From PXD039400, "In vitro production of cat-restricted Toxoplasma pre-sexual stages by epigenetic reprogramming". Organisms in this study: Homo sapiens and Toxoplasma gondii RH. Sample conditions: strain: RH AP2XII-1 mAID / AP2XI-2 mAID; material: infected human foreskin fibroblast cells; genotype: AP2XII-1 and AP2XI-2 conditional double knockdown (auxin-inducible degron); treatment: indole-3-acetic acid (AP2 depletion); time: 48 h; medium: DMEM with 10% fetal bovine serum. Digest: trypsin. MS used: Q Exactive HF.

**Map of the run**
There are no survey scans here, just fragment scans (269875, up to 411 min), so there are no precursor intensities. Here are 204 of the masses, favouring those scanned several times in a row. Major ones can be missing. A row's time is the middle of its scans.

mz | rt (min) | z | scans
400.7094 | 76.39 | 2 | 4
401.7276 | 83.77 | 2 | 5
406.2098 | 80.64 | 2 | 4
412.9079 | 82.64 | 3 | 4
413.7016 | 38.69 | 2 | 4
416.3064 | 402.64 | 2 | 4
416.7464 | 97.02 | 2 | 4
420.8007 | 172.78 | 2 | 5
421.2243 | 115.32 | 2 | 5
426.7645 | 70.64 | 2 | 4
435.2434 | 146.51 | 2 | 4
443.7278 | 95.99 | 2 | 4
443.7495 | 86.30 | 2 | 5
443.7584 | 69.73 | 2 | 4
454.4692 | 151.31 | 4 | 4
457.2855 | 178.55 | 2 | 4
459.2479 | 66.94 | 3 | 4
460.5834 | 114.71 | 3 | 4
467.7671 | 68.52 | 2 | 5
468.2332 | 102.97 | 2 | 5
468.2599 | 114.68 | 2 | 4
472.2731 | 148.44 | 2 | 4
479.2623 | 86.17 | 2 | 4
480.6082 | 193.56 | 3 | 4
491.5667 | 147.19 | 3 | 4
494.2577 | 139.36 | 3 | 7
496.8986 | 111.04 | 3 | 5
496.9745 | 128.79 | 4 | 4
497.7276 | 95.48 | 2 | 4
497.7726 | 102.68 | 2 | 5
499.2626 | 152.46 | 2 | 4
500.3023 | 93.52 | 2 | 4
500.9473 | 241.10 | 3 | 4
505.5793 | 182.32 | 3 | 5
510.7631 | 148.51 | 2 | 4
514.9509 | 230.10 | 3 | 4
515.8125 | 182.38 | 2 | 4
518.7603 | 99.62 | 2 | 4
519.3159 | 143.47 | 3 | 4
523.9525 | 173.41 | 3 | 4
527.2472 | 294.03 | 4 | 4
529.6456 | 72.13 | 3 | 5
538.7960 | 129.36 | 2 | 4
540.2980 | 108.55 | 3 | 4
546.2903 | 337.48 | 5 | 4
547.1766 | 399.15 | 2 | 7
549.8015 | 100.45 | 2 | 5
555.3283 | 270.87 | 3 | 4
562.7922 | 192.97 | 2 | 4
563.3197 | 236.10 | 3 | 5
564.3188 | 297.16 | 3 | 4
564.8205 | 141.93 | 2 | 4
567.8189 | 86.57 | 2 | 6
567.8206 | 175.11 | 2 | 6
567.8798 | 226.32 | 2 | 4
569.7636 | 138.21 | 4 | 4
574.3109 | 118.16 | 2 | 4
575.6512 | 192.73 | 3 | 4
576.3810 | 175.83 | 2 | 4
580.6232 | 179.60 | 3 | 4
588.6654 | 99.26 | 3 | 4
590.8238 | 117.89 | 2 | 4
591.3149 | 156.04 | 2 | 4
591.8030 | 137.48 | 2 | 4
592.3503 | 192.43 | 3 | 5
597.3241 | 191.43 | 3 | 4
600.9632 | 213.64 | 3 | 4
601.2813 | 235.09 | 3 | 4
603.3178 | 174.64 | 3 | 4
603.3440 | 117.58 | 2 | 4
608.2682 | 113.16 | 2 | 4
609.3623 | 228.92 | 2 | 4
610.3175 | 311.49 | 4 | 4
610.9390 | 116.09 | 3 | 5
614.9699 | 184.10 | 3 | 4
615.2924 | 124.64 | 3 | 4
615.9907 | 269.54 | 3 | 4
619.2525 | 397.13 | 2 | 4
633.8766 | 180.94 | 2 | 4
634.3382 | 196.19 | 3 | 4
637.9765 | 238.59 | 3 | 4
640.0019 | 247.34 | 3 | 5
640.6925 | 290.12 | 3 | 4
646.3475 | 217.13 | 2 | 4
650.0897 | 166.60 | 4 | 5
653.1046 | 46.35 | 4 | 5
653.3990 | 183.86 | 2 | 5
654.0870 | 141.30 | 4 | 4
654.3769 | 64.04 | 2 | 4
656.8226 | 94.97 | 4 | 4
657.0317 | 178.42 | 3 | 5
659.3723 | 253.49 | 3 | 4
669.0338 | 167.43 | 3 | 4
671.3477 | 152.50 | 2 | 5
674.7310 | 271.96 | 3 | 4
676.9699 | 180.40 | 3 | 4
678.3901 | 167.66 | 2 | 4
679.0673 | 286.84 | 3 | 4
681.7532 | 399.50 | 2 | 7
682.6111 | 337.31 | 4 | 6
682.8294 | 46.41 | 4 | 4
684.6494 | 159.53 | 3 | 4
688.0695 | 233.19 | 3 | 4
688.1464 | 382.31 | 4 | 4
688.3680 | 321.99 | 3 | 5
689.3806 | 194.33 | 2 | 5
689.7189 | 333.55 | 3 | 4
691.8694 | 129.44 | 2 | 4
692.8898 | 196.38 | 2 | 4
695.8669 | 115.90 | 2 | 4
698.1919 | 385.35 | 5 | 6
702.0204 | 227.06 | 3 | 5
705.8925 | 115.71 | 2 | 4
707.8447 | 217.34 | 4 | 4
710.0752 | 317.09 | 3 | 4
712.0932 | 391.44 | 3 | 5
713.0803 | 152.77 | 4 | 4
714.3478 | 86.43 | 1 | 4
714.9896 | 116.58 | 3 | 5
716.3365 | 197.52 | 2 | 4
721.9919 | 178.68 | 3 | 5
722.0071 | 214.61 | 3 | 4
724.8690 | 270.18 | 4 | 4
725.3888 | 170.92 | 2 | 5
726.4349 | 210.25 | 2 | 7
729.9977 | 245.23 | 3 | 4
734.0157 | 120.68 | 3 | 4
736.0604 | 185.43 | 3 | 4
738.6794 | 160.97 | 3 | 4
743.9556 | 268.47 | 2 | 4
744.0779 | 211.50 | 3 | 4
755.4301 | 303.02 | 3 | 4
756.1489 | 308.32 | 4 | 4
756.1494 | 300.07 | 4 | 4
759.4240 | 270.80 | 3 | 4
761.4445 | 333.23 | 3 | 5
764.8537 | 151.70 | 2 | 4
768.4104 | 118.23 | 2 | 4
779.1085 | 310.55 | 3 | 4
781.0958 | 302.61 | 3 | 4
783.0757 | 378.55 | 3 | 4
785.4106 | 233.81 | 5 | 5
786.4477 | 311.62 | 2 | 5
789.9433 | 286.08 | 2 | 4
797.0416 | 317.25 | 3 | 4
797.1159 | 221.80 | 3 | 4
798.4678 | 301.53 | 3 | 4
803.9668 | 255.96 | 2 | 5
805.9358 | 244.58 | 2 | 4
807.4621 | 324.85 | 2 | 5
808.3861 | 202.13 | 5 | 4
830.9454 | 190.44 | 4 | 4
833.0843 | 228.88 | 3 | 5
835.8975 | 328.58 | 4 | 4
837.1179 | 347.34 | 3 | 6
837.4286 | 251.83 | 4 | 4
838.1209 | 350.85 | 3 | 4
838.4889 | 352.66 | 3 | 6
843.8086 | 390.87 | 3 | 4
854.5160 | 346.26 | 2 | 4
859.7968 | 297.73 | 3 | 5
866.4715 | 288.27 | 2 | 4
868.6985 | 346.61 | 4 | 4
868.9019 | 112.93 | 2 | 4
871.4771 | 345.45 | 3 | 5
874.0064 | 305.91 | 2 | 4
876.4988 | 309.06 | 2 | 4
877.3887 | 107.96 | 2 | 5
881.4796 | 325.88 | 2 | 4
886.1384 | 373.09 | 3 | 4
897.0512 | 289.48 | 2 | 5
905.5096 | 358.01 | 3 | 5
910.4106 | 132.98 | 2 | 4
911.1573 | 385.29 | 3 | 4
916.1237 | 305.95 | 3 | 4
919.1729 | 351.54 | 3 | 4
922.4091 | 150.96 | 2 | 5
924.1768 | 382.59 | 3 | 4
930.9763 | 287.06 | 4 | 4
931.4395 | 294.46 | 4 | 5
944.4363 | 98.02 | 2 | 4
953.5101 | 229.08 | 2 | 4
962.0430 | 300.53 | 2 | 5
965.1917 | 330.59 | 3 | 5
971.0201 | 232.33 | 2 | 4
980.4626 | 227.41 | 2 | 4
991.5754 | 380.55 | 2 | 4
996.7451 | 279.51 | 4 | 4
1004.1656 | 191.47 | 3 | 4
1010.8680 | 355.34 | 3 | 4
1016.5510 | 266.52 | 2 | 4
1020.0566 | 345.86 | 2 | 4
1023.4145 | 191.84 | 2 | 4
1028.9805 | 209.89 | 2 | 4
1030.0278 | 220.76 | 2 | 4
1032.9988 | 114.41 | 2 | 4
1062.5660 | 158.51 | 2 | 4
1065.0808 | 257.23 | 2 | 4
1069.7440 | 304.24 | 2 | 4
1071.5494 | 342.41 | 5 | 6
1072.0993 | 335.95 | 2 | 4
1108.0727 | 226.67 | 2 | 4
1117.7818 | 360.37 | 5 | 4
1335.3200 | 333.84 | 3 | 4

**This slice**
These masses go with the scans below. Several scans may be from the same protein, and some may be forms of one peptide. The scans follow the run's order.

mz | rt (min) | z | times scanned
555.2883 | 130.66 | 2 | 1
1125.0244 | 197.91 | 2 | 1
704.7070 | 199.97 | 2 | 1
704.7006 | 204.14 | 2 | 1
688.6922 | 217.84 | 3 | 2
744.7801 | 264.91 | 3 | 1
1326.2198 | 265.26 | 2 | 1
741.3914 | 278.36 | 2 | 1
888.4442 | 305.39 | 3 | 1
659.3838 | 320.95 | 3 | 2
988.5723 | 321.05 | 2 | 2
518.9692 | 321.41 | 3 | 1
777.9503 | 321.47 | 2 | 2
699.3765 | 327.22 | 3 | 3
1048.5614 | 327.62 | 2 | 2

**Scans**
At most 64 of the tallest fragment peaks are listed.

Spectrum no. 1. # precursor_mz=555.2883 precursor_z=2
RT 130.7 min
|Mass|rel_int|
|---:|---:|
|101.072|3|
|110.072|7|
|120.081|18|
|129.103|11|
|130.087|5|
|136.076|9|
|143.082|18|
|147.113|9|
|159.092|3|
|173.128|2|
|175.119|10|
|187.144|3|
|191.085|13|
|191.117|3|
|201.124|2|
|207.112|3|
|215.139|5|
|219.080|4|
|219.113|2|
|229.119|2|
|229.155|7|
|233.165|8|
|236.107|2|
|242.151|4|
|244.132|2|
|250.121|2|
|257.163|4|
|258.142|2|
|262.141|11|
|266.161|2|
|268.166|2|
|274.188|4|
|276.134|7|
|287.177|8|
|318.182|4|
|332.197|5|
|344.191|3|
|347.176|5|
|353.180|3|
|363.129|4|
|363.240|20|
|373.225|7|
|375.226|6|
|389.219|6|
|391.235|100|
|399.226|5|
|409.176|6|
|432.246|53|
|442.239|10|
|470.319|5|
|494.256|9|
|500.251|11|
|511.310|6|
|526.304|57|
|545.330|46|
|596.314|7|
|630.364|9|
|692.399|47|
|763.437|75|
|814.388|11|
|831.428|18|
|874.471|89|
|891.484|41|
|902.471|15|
Assignment: SMQAFLGLDK - secure
From: Serine protease (BN1205_084140, B9QE96, Toxoplasma gondii)
Peaks accounted for:
874.471 → y8-NH3
763.437 → y7
432.246 → y4
692.399 → y6
545.330 → y5
120.081 → immonium F
191.085 → a2
129.103 → y1-H2O
262.141 → y2
147.113 → y1
375.226 → y3
389.219 → int. AFLG
130.087 → y1-NH3
332.197 → int. AFL
399.226 → int. LGLD
219.080 → b2
318.182 → int. FLG
101.072 → immonium Q
191.117 → int. AF-CO
219.113 → int. AF
201.124 → int. LD-CO
229.119 → int. LD
244.132 → y2-H2O

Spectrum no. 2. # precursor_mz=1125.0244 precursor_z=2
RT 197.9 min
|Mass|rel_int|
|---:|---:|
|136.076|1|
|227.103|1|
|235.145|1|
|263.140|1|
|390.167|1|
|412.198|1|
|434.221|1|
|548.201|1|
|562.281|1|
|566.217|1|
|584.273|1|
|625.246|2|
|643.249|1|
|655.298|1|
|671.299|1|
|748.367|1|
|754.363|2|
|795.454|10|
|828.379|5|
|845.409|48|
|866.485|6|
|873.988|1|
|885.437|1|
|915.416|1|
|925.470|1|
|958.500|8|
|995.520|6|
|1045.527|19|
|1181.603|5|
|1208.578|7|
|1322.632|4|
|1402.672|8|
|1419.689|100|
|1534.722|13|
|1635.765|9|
Assignment: VYSDFTDPNYSLPWQMQR picked at isotope +2 - secure
From: Serine protease (BN1205_084140, B9QE96, Toxoplasma gondii)
Peaks accounted for:
1419.689 → y11
845.409 → y6
1045.527 → y8
1534.722 → y12
1635.765 → y13
1402.672 → y11-NH3
958.500 → y7
1208.578 → y9
828.379 → y6-NH3
1322.632 → y10
748.367 → y5
235.145 → a2
434.221 → y3
412.198 → int. PWQ
671.299 → int. PWQMQ
562.281 → y4
263.140 → b2
136.076 → immonium Y

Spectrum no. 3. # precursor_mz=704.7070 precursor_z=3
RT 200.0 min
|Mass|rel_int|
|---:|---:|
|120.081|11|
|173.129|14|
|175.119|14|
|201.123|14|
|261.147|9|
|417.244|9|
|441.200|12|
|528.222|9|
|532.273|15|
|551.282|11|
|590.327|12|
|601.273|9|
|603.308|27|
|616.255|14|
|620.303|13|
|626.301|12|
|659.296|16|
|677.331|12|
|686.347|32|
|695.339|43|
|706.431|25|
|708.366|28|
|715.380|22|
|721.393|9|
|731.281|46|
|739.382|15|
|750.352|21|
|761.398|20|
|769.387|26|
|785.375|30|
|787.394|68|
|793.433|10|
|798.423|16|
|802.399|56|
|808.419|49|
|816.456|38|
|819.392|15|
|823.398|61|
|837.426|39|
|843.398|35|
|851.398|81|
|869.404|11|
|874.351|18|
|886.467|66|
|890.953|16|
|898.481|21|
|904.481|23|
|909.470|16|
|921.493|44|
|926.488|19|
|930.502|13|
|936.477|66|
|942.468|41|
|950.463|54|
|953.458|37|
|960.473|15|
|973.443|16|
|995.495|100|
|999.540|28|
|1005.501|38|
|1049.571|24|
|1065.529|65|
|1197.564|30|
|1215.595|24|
Assignment: QLPPGVEASGILVTM(ox)ADELR - secure
From: Serine protease (BN1205_084140, B9QE96, Toxoplasma gondii)
Peaks accounted for:
851.398 → y7
787.394 → y7-CH4SO
886.467 → y8-CH4SO
936.477 → b10
950.463 → y8
686.347 → y6-CH4SO
603.308 → y5
1049.571 → b11
750.352 → y6
532.273 → y4
175.119 → y1
417.244 → y3
721.393 → b7

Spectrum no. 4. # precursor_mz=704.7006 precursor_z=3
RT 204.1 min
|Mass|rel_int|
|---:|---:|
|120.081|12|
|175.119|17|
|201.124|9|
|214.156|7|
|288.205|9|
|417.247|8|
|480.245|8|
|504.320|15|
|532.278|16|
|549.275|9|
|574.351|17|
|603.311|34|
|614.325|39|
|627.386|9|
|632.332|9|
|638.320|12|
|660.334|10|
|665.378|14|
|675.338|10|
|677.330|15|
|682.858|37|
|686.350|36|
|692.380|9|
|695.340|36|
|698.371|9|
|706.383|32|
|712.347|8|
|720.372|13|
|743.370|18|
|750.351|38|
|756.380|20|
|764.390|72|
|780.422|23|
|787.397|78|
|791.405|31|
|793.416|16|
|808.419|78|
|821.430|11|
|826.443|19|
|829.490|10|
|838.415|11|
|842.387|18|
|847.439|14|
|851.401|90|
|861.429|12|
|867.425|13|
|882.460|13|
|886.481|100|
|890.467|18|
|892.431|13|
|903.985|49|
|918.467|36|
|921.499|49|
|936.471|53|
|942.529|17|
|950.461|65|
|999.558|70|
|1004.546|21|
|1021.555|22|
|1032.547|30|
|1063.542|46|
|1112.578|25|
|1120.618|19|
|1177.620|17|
The same precursor as scan 3, but 4 min later. The peaks in common include scan 3's b10, y1, y3, y4, y5, y6, y7 and y8.
Assignment: QLPPGVEASGILVTM(ox)ADELR - probable
From: Serine protease (BN1205_084140, B9QE96, Toxoplasma gondii)
Peaks accounted for:
851.401 → y7
787.397 → y7-CH4SO
950.461 → y8
936.471 → b10
1063.542 → y9
750.351 → y6
686.350 → y6-CH4SO
918.467 → b10-H2O
603.311 → y5
1032.547 → b11-NH3
175.119 → y1
532.278 → y4
288.205 → y2
417.247 → y3
480.245 → int. PPGVE
214.156 → a2

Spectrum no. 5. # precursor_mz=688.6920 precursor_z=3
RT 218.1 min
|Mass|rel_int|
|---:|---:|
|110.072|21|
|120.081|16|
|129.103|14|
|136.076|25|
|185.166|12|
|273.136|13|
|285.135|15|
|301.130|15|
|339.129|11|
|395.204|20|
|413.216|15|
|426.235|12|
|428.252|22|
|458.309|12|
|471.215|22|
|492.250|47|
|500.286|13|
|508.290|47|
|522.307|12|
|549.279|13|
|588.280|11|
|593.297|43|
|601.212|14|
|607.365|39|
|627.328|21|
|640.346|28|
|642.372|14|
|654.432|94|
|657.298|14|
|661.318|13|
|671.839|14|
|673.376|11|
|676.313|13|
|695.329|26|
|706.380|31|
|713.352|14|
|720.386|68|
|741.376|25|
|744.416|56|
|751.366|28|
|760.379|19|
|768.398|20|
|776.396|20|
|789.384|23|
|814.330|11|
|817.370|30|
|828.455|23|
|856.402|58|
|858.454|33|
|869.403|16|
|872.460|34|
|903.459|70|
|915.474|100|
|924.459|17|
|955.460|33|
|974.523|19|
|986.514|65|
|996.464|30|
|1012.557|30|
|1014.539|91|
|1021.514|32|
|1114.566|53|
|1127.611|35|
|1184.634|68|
Assignment: GVYTGFPSAGIVFQHLENK - probable
From: Serine protease (BN1205_084140, B9QE96, Toxoplasma gondii)
Peaks accounted for:
915.474 → y7
1014.539 → y8
720.386 → y13++
1184.634 → y10
1127.611 → y9
751.366 → y6-NH3
640.346 → y5
136.076 → immonium Y
110.072 → immonium H
768.398 → y6
120.081 → immonium F
129.103 → a2
426.235 → int. PSAGI

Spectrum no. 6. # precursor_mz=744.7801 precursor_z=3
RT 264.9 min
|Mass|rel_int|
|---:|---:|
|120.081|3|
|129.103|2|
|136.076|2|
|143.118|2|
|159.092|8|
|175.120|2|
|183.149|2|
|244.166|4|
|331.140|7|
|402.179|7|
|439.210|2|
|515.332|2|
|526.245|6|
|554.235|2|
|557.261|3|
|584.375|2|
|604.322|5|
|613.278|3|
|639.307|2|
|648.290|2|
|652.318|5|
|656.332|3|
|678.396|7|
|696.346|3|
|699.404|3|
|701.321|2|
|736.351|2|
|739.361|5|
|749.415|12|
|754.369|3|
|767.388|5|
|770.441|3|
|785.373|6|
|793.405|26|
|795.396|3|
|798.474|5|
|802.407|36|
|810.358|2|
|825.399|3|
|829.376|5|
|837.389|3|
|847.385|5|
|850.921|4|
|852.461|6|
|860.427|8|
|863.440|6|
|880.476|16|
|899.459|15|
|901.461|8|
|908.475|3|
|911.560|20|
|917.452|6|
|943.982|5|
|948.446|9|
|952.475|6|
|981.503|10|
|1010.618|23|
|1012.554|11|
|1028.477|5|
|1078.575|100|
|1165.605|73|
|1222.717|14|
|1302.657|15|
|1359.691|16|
Assignment: KKEVVDVLVPLIEENALVPK - probable
From: Serine protease (BN1205_084140, B9QE96, Toxoplasma gondii)
Peaks accounted for:
1010.618 → b9
911.560 → b8
1222.717 → y11
798.474 → b7
244.166 → y2
699.404 → b6
770.441 → y7
584.375 → b5
129.103 → b2++

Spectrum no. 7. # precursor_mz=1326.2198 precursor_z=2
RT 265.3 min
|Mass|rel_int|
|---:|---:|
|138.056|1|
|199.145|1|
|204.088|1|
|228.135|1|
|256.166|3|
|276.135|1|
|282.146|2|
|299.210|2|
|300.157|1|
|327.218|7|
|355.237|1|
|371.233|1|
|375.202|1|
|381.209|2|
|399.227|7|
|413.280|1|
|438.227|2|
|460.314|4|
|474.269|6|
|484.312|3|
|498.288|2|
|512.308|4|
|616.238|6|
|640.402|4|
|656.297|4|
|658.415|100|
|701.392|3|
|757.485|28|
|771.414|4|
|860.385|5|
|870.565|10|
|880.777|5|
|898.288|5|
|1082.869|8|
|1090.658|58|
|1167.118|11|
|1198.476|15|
Assignment: VVGVAFQGFDNAQNIGYIVPTTVIK picked at isotope +1 - probable
From: Serine protease (BN1205_084140, B9QE96, Toxoplasma gondii)
Peaks accounted for:
658.415 → y6
1090.658 → y10
757.485 → y7
870.565 → y8
399.227 → int. VPTT
640.402 → y6-H2O
512.308 → int. PTTVI
460.314 → y4
701.392 → b7
256.166 → b3
282.146 → int. PTT-H2O
228.135 → int. NI
276.135 → int. FQ
375.202 → int. GVAF
355.237 → b4
199.145 → b2
300.157 → int. PTT

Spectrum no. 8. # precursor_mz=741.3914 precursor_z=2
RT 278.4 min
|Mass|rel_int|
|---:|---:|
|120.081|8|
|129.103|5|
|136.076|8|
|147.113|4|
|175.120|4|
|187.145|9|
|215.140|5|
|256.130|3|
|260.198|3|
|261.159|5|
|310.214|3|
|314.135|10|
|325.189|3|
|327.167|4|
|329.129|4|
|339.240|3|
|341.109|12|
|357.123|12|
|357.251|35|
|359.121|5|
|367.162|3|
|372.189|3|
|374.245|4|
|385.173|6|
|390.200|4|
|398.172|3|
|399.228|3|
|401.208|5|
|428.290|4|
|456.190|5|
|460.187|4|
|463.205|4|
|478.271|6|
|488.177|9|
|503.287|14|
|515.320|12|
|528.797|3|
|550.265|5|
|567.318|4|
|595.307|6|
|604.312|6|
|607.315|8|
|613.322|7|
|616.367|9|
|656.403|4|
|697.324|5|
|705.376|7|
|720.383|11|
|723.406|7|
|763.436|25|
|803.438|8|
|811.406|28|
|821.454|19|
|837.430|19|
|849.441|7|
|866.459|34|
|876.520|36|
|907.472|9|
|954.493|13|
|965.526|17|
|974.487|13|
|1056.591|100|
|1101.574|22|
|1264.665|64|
Assignment: ENDFVIFLLENK picked at isotope +1 - secure
From: Serine protease (BN1205_084140, B9QE96, Toxoplasma gondii)
Peaks accounted for:
876.520 → y7
763.436 → y6
503.287 → y4
341.109 → b3-H2O
616.367 → y5
488.177 → b4-H2O
120.081 → immonium F
261.159 → y2
359.121 → b3
129.103 → y1-H2O
147.113 → y1
390.200 → y3
372.189 → y3-H2O

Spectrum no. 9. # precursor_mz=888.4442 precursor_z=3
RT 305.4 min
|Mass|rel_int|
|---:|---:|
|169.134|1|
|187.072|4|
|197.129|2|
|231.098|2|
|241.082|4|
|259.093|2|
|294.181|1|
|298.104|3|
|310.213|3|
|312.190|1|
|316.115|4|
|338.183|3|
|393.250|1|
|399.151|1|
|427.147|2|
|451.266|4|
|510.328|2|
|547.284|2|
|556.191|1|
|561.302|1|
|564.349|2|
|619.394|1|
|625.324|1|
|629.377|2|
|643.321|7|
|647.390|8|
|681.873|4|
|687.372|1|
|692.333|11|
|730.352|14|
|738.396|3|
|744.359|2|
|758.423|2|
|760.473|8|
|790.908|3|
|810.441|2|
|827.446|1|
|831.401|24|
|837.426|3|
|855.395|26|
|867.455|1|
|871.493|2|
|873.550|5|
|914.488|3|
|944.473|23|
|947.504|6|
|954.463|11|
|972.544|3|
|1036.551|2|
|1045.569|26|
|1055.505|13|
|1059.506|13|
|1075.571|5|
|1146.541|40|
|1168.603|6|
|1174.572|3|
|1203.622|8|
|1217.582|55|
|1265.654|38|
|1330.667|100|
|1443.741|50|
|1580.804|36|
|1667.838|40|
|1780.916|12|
Assignment: EEGEEPVILSHILASDLTSGYTFR - secure
From: Serine protease (BN1205_084140, B9QE96, Toxoplasma gondii)
Peaks accounted for:
1330.667 → y12
1217.582 → y11
1443.741 → y13
1146.541 → y10
1667.838 → y15
1580.804 → y14
1045.569 → y19++
831.401 → y7
944.473 → y8
730.352 → y6
1059.506 → y9
1780.916 → y16
647.390 → int. PVILSH
643.321 → y5
947.504 → y17++
187.072 → int. EG
316.115 → b3
451.266 → int. ILSH
241.082 → b2-H2O
298.104 → b3-H2O
338.183 → int. LSH
790.908 → y14++
310.213 → int. PVI
231.098 → a2
510.328 → int. PVILS
259.093 → b2
427.147 → b4-H2O
1036.551 → y19-H2O++
197.129 → int. PV
556.191 → b5-H2O
169.134 → int. PV-CO

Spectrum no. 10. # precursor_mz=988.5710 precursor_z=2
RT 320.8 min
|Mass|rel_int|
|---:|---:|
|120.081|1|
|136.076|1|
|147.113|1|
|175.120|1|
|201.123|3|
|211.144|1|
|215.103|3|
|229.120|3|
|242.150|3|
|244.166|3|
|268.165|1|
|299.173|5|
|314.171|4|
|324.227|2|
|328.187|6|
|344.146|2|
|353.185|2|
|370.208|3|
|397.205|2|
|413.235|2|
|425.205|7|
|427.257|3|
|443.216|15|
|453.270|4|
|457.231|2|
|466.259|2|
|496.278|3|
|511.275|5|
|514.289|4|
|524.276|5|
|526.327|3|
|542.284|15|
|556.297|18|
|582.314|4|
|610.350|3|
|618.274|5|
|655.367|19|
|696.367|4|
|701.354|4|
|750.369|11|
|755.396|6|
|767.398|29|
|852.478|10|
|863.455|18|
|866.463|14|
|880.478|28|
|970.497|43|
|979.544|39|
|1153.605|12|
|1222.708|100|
Compared with scan 6, this peptide measures about 256.19 Da lighter. Recurring here: scan 6's y2 and y11. Moved by the same mass: that scan's b5 to 328.187 (b3 here), b6 to 443.216 (b4 here), b7 to 542.284 (b5 here), b8 to 655.367 (b6 here).
Assignment: EVVDVLVPLIEENALVPK - probable
From: Serine protease (BN1205_084140, B9QE96, Toxoplasma gondii)
Peaks accounted for:
1222.708 → y11
655.367 → b6
542.284 → b5
443.216 → b4
425.205 → b4-H2O
328.187 → b3
524.276 → b5-H2O
299.173 → int. NAL
314.171 → int. VVD
514.289 → a5
582.314 → int. PLIEE
453.270 → int. PLIE
229.120 → b2
244.166 → y2
427.257 → int. VDVL
201.123 → a2
324.227 → int. PLI
147.113 → y1

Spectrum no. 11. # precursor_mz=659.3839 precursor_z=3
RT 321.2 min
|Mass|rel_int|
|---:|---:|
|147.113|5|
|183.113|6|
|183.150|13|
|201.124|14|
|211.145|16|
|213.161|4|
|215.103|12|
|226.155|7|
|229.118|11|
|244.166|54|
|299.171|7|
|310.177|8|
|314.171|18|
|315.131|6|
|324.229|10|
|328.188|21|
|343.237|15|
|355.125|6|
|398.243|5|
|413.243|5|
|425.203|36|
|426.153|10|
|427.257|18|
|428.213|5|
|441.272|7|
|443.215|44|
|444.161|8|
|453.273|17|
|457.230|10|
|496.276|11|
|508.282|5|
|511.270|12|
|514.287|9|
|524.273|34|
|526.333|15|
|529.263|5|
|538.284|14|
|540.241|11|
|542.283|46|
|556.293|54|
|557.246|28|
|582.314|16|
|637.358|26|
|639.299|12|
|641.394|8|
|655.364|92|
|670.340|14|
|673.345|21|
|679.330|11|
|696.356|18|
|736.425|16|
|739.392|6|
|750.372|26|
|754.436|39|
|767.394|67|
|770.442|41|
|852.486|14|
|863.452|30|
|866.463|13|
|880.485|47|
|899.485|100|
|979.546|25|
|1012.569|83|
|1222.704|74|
The same neutral mass as scan 10, at another charge and at about the same time. Recurring here: that scan's b2, b3, b4, b5, b6, y1, y2 and y11.
Assignment: EVVDVLVPLIEENALVPK - secure
From: Serine protease (BN1205_084140, B9QE96, Toxoplasma gondii)
Peaks accounted for:
899.485 → y8
655.364 → b6
1012.569 → y9
1222.704 → y11
244.166 → y2
542.283 → b5
443.215 → b4
770.442 → y7
754.436 → b7
425.203 → b4-H2O
524.273 → b5-H2O
637.358 → b6-H2O
328.188 → b3
427.257 → int. VDVL
314.171 → int. VVD
696.356 → int. PLIEEN
453.273 → int. PLIE
211.145 → int. PL
582.314 → int. PLIEE
736.425 → b7-H2O
343.237 → y3
201.124 → a2
183.150 → int. PL-CO
215.103 → int. VD
229.118 → b2
324.229 → int. PLI
514.287 → a5
310.177 → b3-H2O
641.394 → y6
226.155 → y2-H2O
299.171 → int. NAL
315.131 → int. ENA
413.243 → int. VVDV
398.243 → int. NALV
428.213 → int. ENAL
147.113 → y1
213.161 → int. VL

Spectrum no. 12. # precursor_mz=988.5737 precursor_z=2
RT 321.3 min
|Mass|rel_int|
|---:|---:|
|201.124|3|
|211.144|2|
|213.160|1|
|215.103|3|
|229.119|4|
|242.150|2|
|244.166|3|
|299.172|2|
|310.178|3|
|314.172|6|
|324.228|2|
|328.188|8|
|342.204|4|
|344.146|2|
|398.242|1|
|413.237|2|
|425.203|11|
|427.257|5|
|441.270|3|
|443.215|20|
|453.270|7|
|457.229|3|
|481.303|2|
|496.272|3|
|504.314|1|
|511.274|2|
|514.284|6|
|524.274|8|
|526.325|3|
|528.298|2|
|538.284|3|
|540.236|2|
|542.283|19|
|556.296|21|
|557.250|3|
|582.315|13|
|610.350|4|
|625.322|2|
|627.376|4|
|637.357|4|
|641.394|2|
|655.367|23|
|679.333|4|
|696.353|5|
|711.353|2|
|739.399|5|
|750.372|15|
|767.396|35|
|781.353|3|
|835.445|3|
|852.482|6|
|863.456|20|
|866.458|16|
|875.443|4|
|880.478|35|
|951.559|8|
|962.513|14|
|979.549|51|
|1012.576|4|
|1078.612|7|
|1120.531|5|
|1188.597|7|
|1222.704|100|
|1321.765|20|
Same neutral mass as scan 11, at another charge and at about the same time. Shared peaks include scan 11's b3, b4, b5, b6, y2, y6, y9 and y11.
Assignment: EVVDVLVPLIEENALVPK - secure
From: Serine protease (BN1205_084140, B9QE96, Toxoplasma gondii)
Peaks accounted for:
1222.704 → y11
655.367 → b6
443.215 → b4
1321.765 → y12
542.283 → b5
582.315 → int. PLIEE
425.203 → b4-H2O
328.188 → b3
524.274 → b5-H2O
453.270 → int. PLIE
514.284 → a5
314.172 → int. VVD
427.257 → int. VDVL
696.353 → int. PLIEEN
637.357 → b6-H2O
1012.576 → y9
229.119 → b2
627.376 → a6
244.166 → y2
201.124 → a2
215.103 → int. VD
310.178 → b3-H2O
641.394 → y6
299.172 → int. NAL
324.228 → int. PLI
211.144 → int. PL
413.237 → int. VVDV
213.160 → int. VL
398.242 → int. NALV

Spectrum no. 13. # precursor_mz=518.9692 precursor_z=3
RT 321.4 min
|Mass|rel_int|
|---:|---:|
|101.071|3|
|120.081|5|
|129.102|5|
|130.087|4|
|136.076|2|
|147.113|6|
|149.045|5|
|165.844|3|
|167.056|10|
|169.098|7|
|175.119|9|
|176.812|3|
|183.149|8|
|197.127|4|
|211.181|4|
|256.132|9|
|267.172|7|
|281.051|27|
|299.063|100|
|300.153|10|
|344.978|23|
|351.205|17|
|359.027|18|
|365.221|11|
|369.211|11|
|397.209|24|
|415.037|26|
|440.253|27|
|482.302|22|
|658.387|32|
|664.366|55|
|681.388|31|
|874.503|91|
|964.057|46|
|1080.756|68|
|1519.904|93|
Assignment: APASLLQPLADIFAK - secure
From: Serine protease (BN1205_084140, B9QE96, Toxoplasma gondii)
Peaks accounted for:
874.503 → y8
664.366 → y6
658.387 → y12++
681.388 → b7
440.253 → b5
397.209 → int. PLAD
369.211 → int. PASL
365.221 → y3
300.153 → int. LAD
256.132 → int. PAS
169.098 → b2
147.113 → y1
129.102 → y1-H2O
120.081 → immonium F
130.087 → y1-NH3
101.071 → immonium Q

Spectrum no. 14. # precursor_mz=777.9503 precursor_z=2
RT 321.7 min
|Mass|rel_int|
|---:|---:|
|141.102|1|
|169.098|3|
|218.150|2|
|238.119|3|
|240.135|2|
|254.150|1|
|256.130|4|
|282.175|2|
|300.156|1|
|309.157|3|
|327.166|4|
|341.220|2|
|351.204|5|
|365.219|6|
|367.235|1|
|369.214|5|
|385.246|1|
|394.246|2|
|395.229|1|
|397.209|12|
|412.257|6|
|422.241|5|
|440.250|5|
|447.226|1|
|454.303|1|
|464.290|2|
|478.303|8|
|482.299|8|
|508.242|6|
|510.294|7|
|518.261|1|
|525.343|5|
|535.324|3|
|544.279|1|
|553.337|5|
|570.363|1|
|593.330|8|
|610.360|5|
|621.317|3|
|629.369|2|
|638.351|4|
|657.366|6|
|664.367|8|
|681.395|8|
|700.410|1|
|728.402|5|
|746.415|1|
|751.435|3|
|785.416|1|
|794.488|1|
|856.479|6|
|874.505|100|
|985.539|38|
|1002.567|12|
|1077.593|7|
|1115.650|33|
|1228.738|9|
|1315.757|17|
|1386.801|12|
Same neutral mass as scan 13, at another charge and at about the same time. Recurring here: that scan's b2, b5, b7, y3, y6 and y8.
Assignment: APASLLQPLADIFAK - secure
From: Serine protease (BN1205_084140, B9QE96, Toxoplasma gondii)
Peaks accounted for:
874.505 → y8
985.539 → y9-NH3
1115.650 → y10
1315.757 → y12
397.209 → int. PLAD
1002.567 → y9
1386.801 → y13
1228.738 → y11
664.367 → y6
478.303 → y4
482.299 → int. PASLL
593.330 → y5
681.395 → b7
510.294 → int. PLADI
1077.593 → b11
365.219 → y3
412.257 → a5
657.366 → int. PLADIF
369.214 → int. PASL
440.250 → b5
422.241 → b5-H2O
525.343 → a6
553.337 → b6
610.360 → int. PASLLQ
327.166 → b4
256.130 → int. PAS
309.157 → b4-H2O
169.098 → b2
238.119 → int. PAS-H2O
535.324 → b6-H2O
240.135 → b3
218.150 → y2
141.102 → a2
300.156 → int. LAD
385.246 → int. ASLL
447.226 → int. ADIF

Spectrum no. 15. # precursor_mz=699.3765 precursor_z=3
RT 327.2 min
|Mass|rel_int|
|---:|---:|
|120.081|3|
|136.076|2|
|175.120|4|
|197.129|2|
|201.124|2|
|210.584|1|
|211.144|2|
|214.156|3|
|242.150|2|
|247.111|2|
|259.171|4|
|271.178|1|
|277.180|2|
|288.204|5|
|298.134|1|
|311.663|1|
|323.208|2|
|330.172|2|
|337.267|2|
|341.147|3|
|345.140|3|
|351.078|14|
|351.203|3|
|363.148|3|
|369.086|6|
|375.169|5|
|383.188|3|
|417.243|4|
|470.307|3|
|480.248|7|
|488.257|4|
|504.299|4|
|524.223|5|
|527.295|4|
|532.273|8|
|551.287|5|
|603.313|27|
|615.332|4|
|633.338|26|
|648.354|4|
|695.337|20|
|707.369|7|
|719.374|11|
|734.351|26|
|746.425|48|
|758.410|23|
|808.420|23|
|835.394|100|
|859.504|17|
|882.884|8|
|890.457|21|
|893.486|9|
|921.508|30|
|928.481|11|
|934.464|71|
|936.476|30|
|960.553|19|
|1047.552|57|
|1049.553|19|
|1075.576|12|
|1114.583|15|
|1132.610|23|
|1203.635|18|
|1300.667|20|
Compared with scan 4, this peptide measures about 15.97 Da lighter. Recurring here: scan 4's b10, y1, y2, y3, y4 and y5. Moved by the same mass: scan 4's y9 to 1047.552.
Assignment: QLPPGVEASGILVTMADELR - secure
From: Serine protease (BN1205_084140, B9QE96, Toxoplasma gondii)
Peaks accounted for:
835.394 → y7
934.464 → y8
1047.552 → y9
936.476 → b10
603.313 → y5
734.351 → y6
1049.553 → b11
532.273 → y4
480.248 → int. PPGVE
288.204 → y2
417.243 → y3
175.120 → y1
345.140 → int. EASG
214.156 → a2
351.203 → int. PPGV
242.150 → b2
201.124 → int. VT
211.144 → int. LP
271.178 → y2-NH3

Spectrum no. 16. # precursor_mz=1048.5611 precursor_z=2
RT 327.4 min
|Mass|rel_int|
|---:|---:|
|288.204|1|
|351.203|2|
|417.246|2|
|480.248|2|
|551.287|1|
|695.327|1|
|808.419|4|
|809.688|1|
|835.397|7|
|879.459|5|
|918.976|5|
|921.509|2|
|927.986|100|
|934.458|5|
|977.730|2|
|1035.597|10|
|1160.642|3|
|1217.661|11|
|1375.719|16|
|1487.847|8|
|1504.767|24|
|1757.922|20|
The same neutral mass as scan 15, in a different charge state and at about the same time. The peaks in common include that scan's y2, y3, y7 and y8.
Assignment: QLPPGVEASGILVTMADELR - secure
From: Serine protease (BN1205_084140, B9QE96, Toxoplasma gondii)
Peaks accounted for:
927.986 → y18++
1504.767 → y14
1757.922 → y17
1375.719 → y13
1217.661 → y11
835.397 → y7
879.459 → b9
934.458 → y8
918.976 → y18-H2O++
1160.642 → y10
480.248 → int. PPGVE
351.203 → int. PPGV
417.246 → y3
288.204 → y2
551.287 → int. PPGVEA

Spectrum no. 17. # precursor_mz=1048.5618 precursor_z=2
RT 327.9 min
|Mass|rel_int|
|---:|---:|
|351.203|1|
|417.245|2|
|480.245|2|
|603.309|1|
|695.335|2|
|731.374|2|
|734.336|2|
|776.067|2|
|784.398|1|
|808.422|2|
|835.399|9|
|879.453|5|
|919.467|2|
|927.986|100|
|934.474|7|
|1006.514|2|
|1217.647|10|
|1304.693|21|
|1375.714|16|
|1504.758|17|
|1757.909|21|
Same neutral mass as scan 15, in a different charge state. Recurring here: that scan's y3, y5, y6, y7 and y8.
Assignment: QLPPGVEASGILVTMADELR - secure
From: Serine protease (BN1205_084140, B9QE96, Toxoplasma gondii)
Peaks accounted for:
927.986 → y18++
1757.909 → y17
1304.693 → y12
1504.758 → y14
1375.714 → y13
1217.647 → y11
835.399 → y7
934.474 → y8
879.453 → b9
734.336 → y6
480.245 → int. PPGVE
919.467 → b10-NH3
417.245 → y3
603.309 → y5
351.203 → int. PPGV

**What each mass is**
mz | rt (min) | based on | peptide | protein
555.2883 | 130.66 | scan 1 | SMQAFLGLDK | Serine protease (B9QE96)
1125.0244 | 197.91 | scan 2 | VYSDFTDPNYSLPWQMQR picked at isotope +2 | Serine protease (B9QE96)
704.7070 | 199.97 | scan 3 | QLPPGVEASGILVTM(ox)ADELR | Serine protease (B9QE96)
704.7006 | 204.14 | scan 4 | QLPPGVEASGILVTM(ox)ADELR | Serine protease (B9QE96)
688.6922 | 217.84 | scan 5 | GVYTGFPSAGIVFQHLENK | Serine protease (B9QE96)
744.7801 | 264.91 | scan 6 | KKEVVDVLVPLIEENALVPK | Serine protease (B9QE96)
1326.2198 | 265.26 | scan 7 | VVGVAFQGFDNAQNIGYIVPTTVIK picked at isotope +1 | Serine protease (B9QE96)
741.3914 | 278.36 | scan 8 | ENDFVIFLLENK picked at isotope +1 | Serine protease (B9QE96)
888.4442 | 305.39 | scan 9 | EEGEEPVILSHILASDLTSGYTFR | Serine protease (B9QE96)
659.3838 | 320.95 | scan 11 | EVVDVLVPLIEENALVPK | Serine protease (B9QE96)
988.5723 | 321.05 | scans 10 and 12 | EVVDVLVPLIEENALVPK | Serine protease (B9QE96)
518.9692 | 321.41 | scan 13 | APASLLQPLADIFAK | Serine protease (B9QE96)
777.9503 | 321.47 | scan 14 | APASLLQPLADIFAK | Serine protease (B9QE96)
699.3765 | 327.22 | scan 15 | QLPPGVEASGILVTMADELR | Serine protease (B9QE96)
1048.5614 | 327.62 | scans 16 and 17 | QLPPGVEASGILVTMADELR | Serine protease (B9QE96)

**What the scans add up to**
- Scans 1, 2, 3, 4, 5, 6, 7, 8, 9, 10, 11, 12, 13, 14, 15, 16 and 17: 10 peptides of Serine protease (BN1205_084140, B9QE96, Toxoplasma gondii). These scans cover residues 420-437, 578-602, 613-641, 646-665, 772-791, 828-866 and 917-928 of its 959 residues.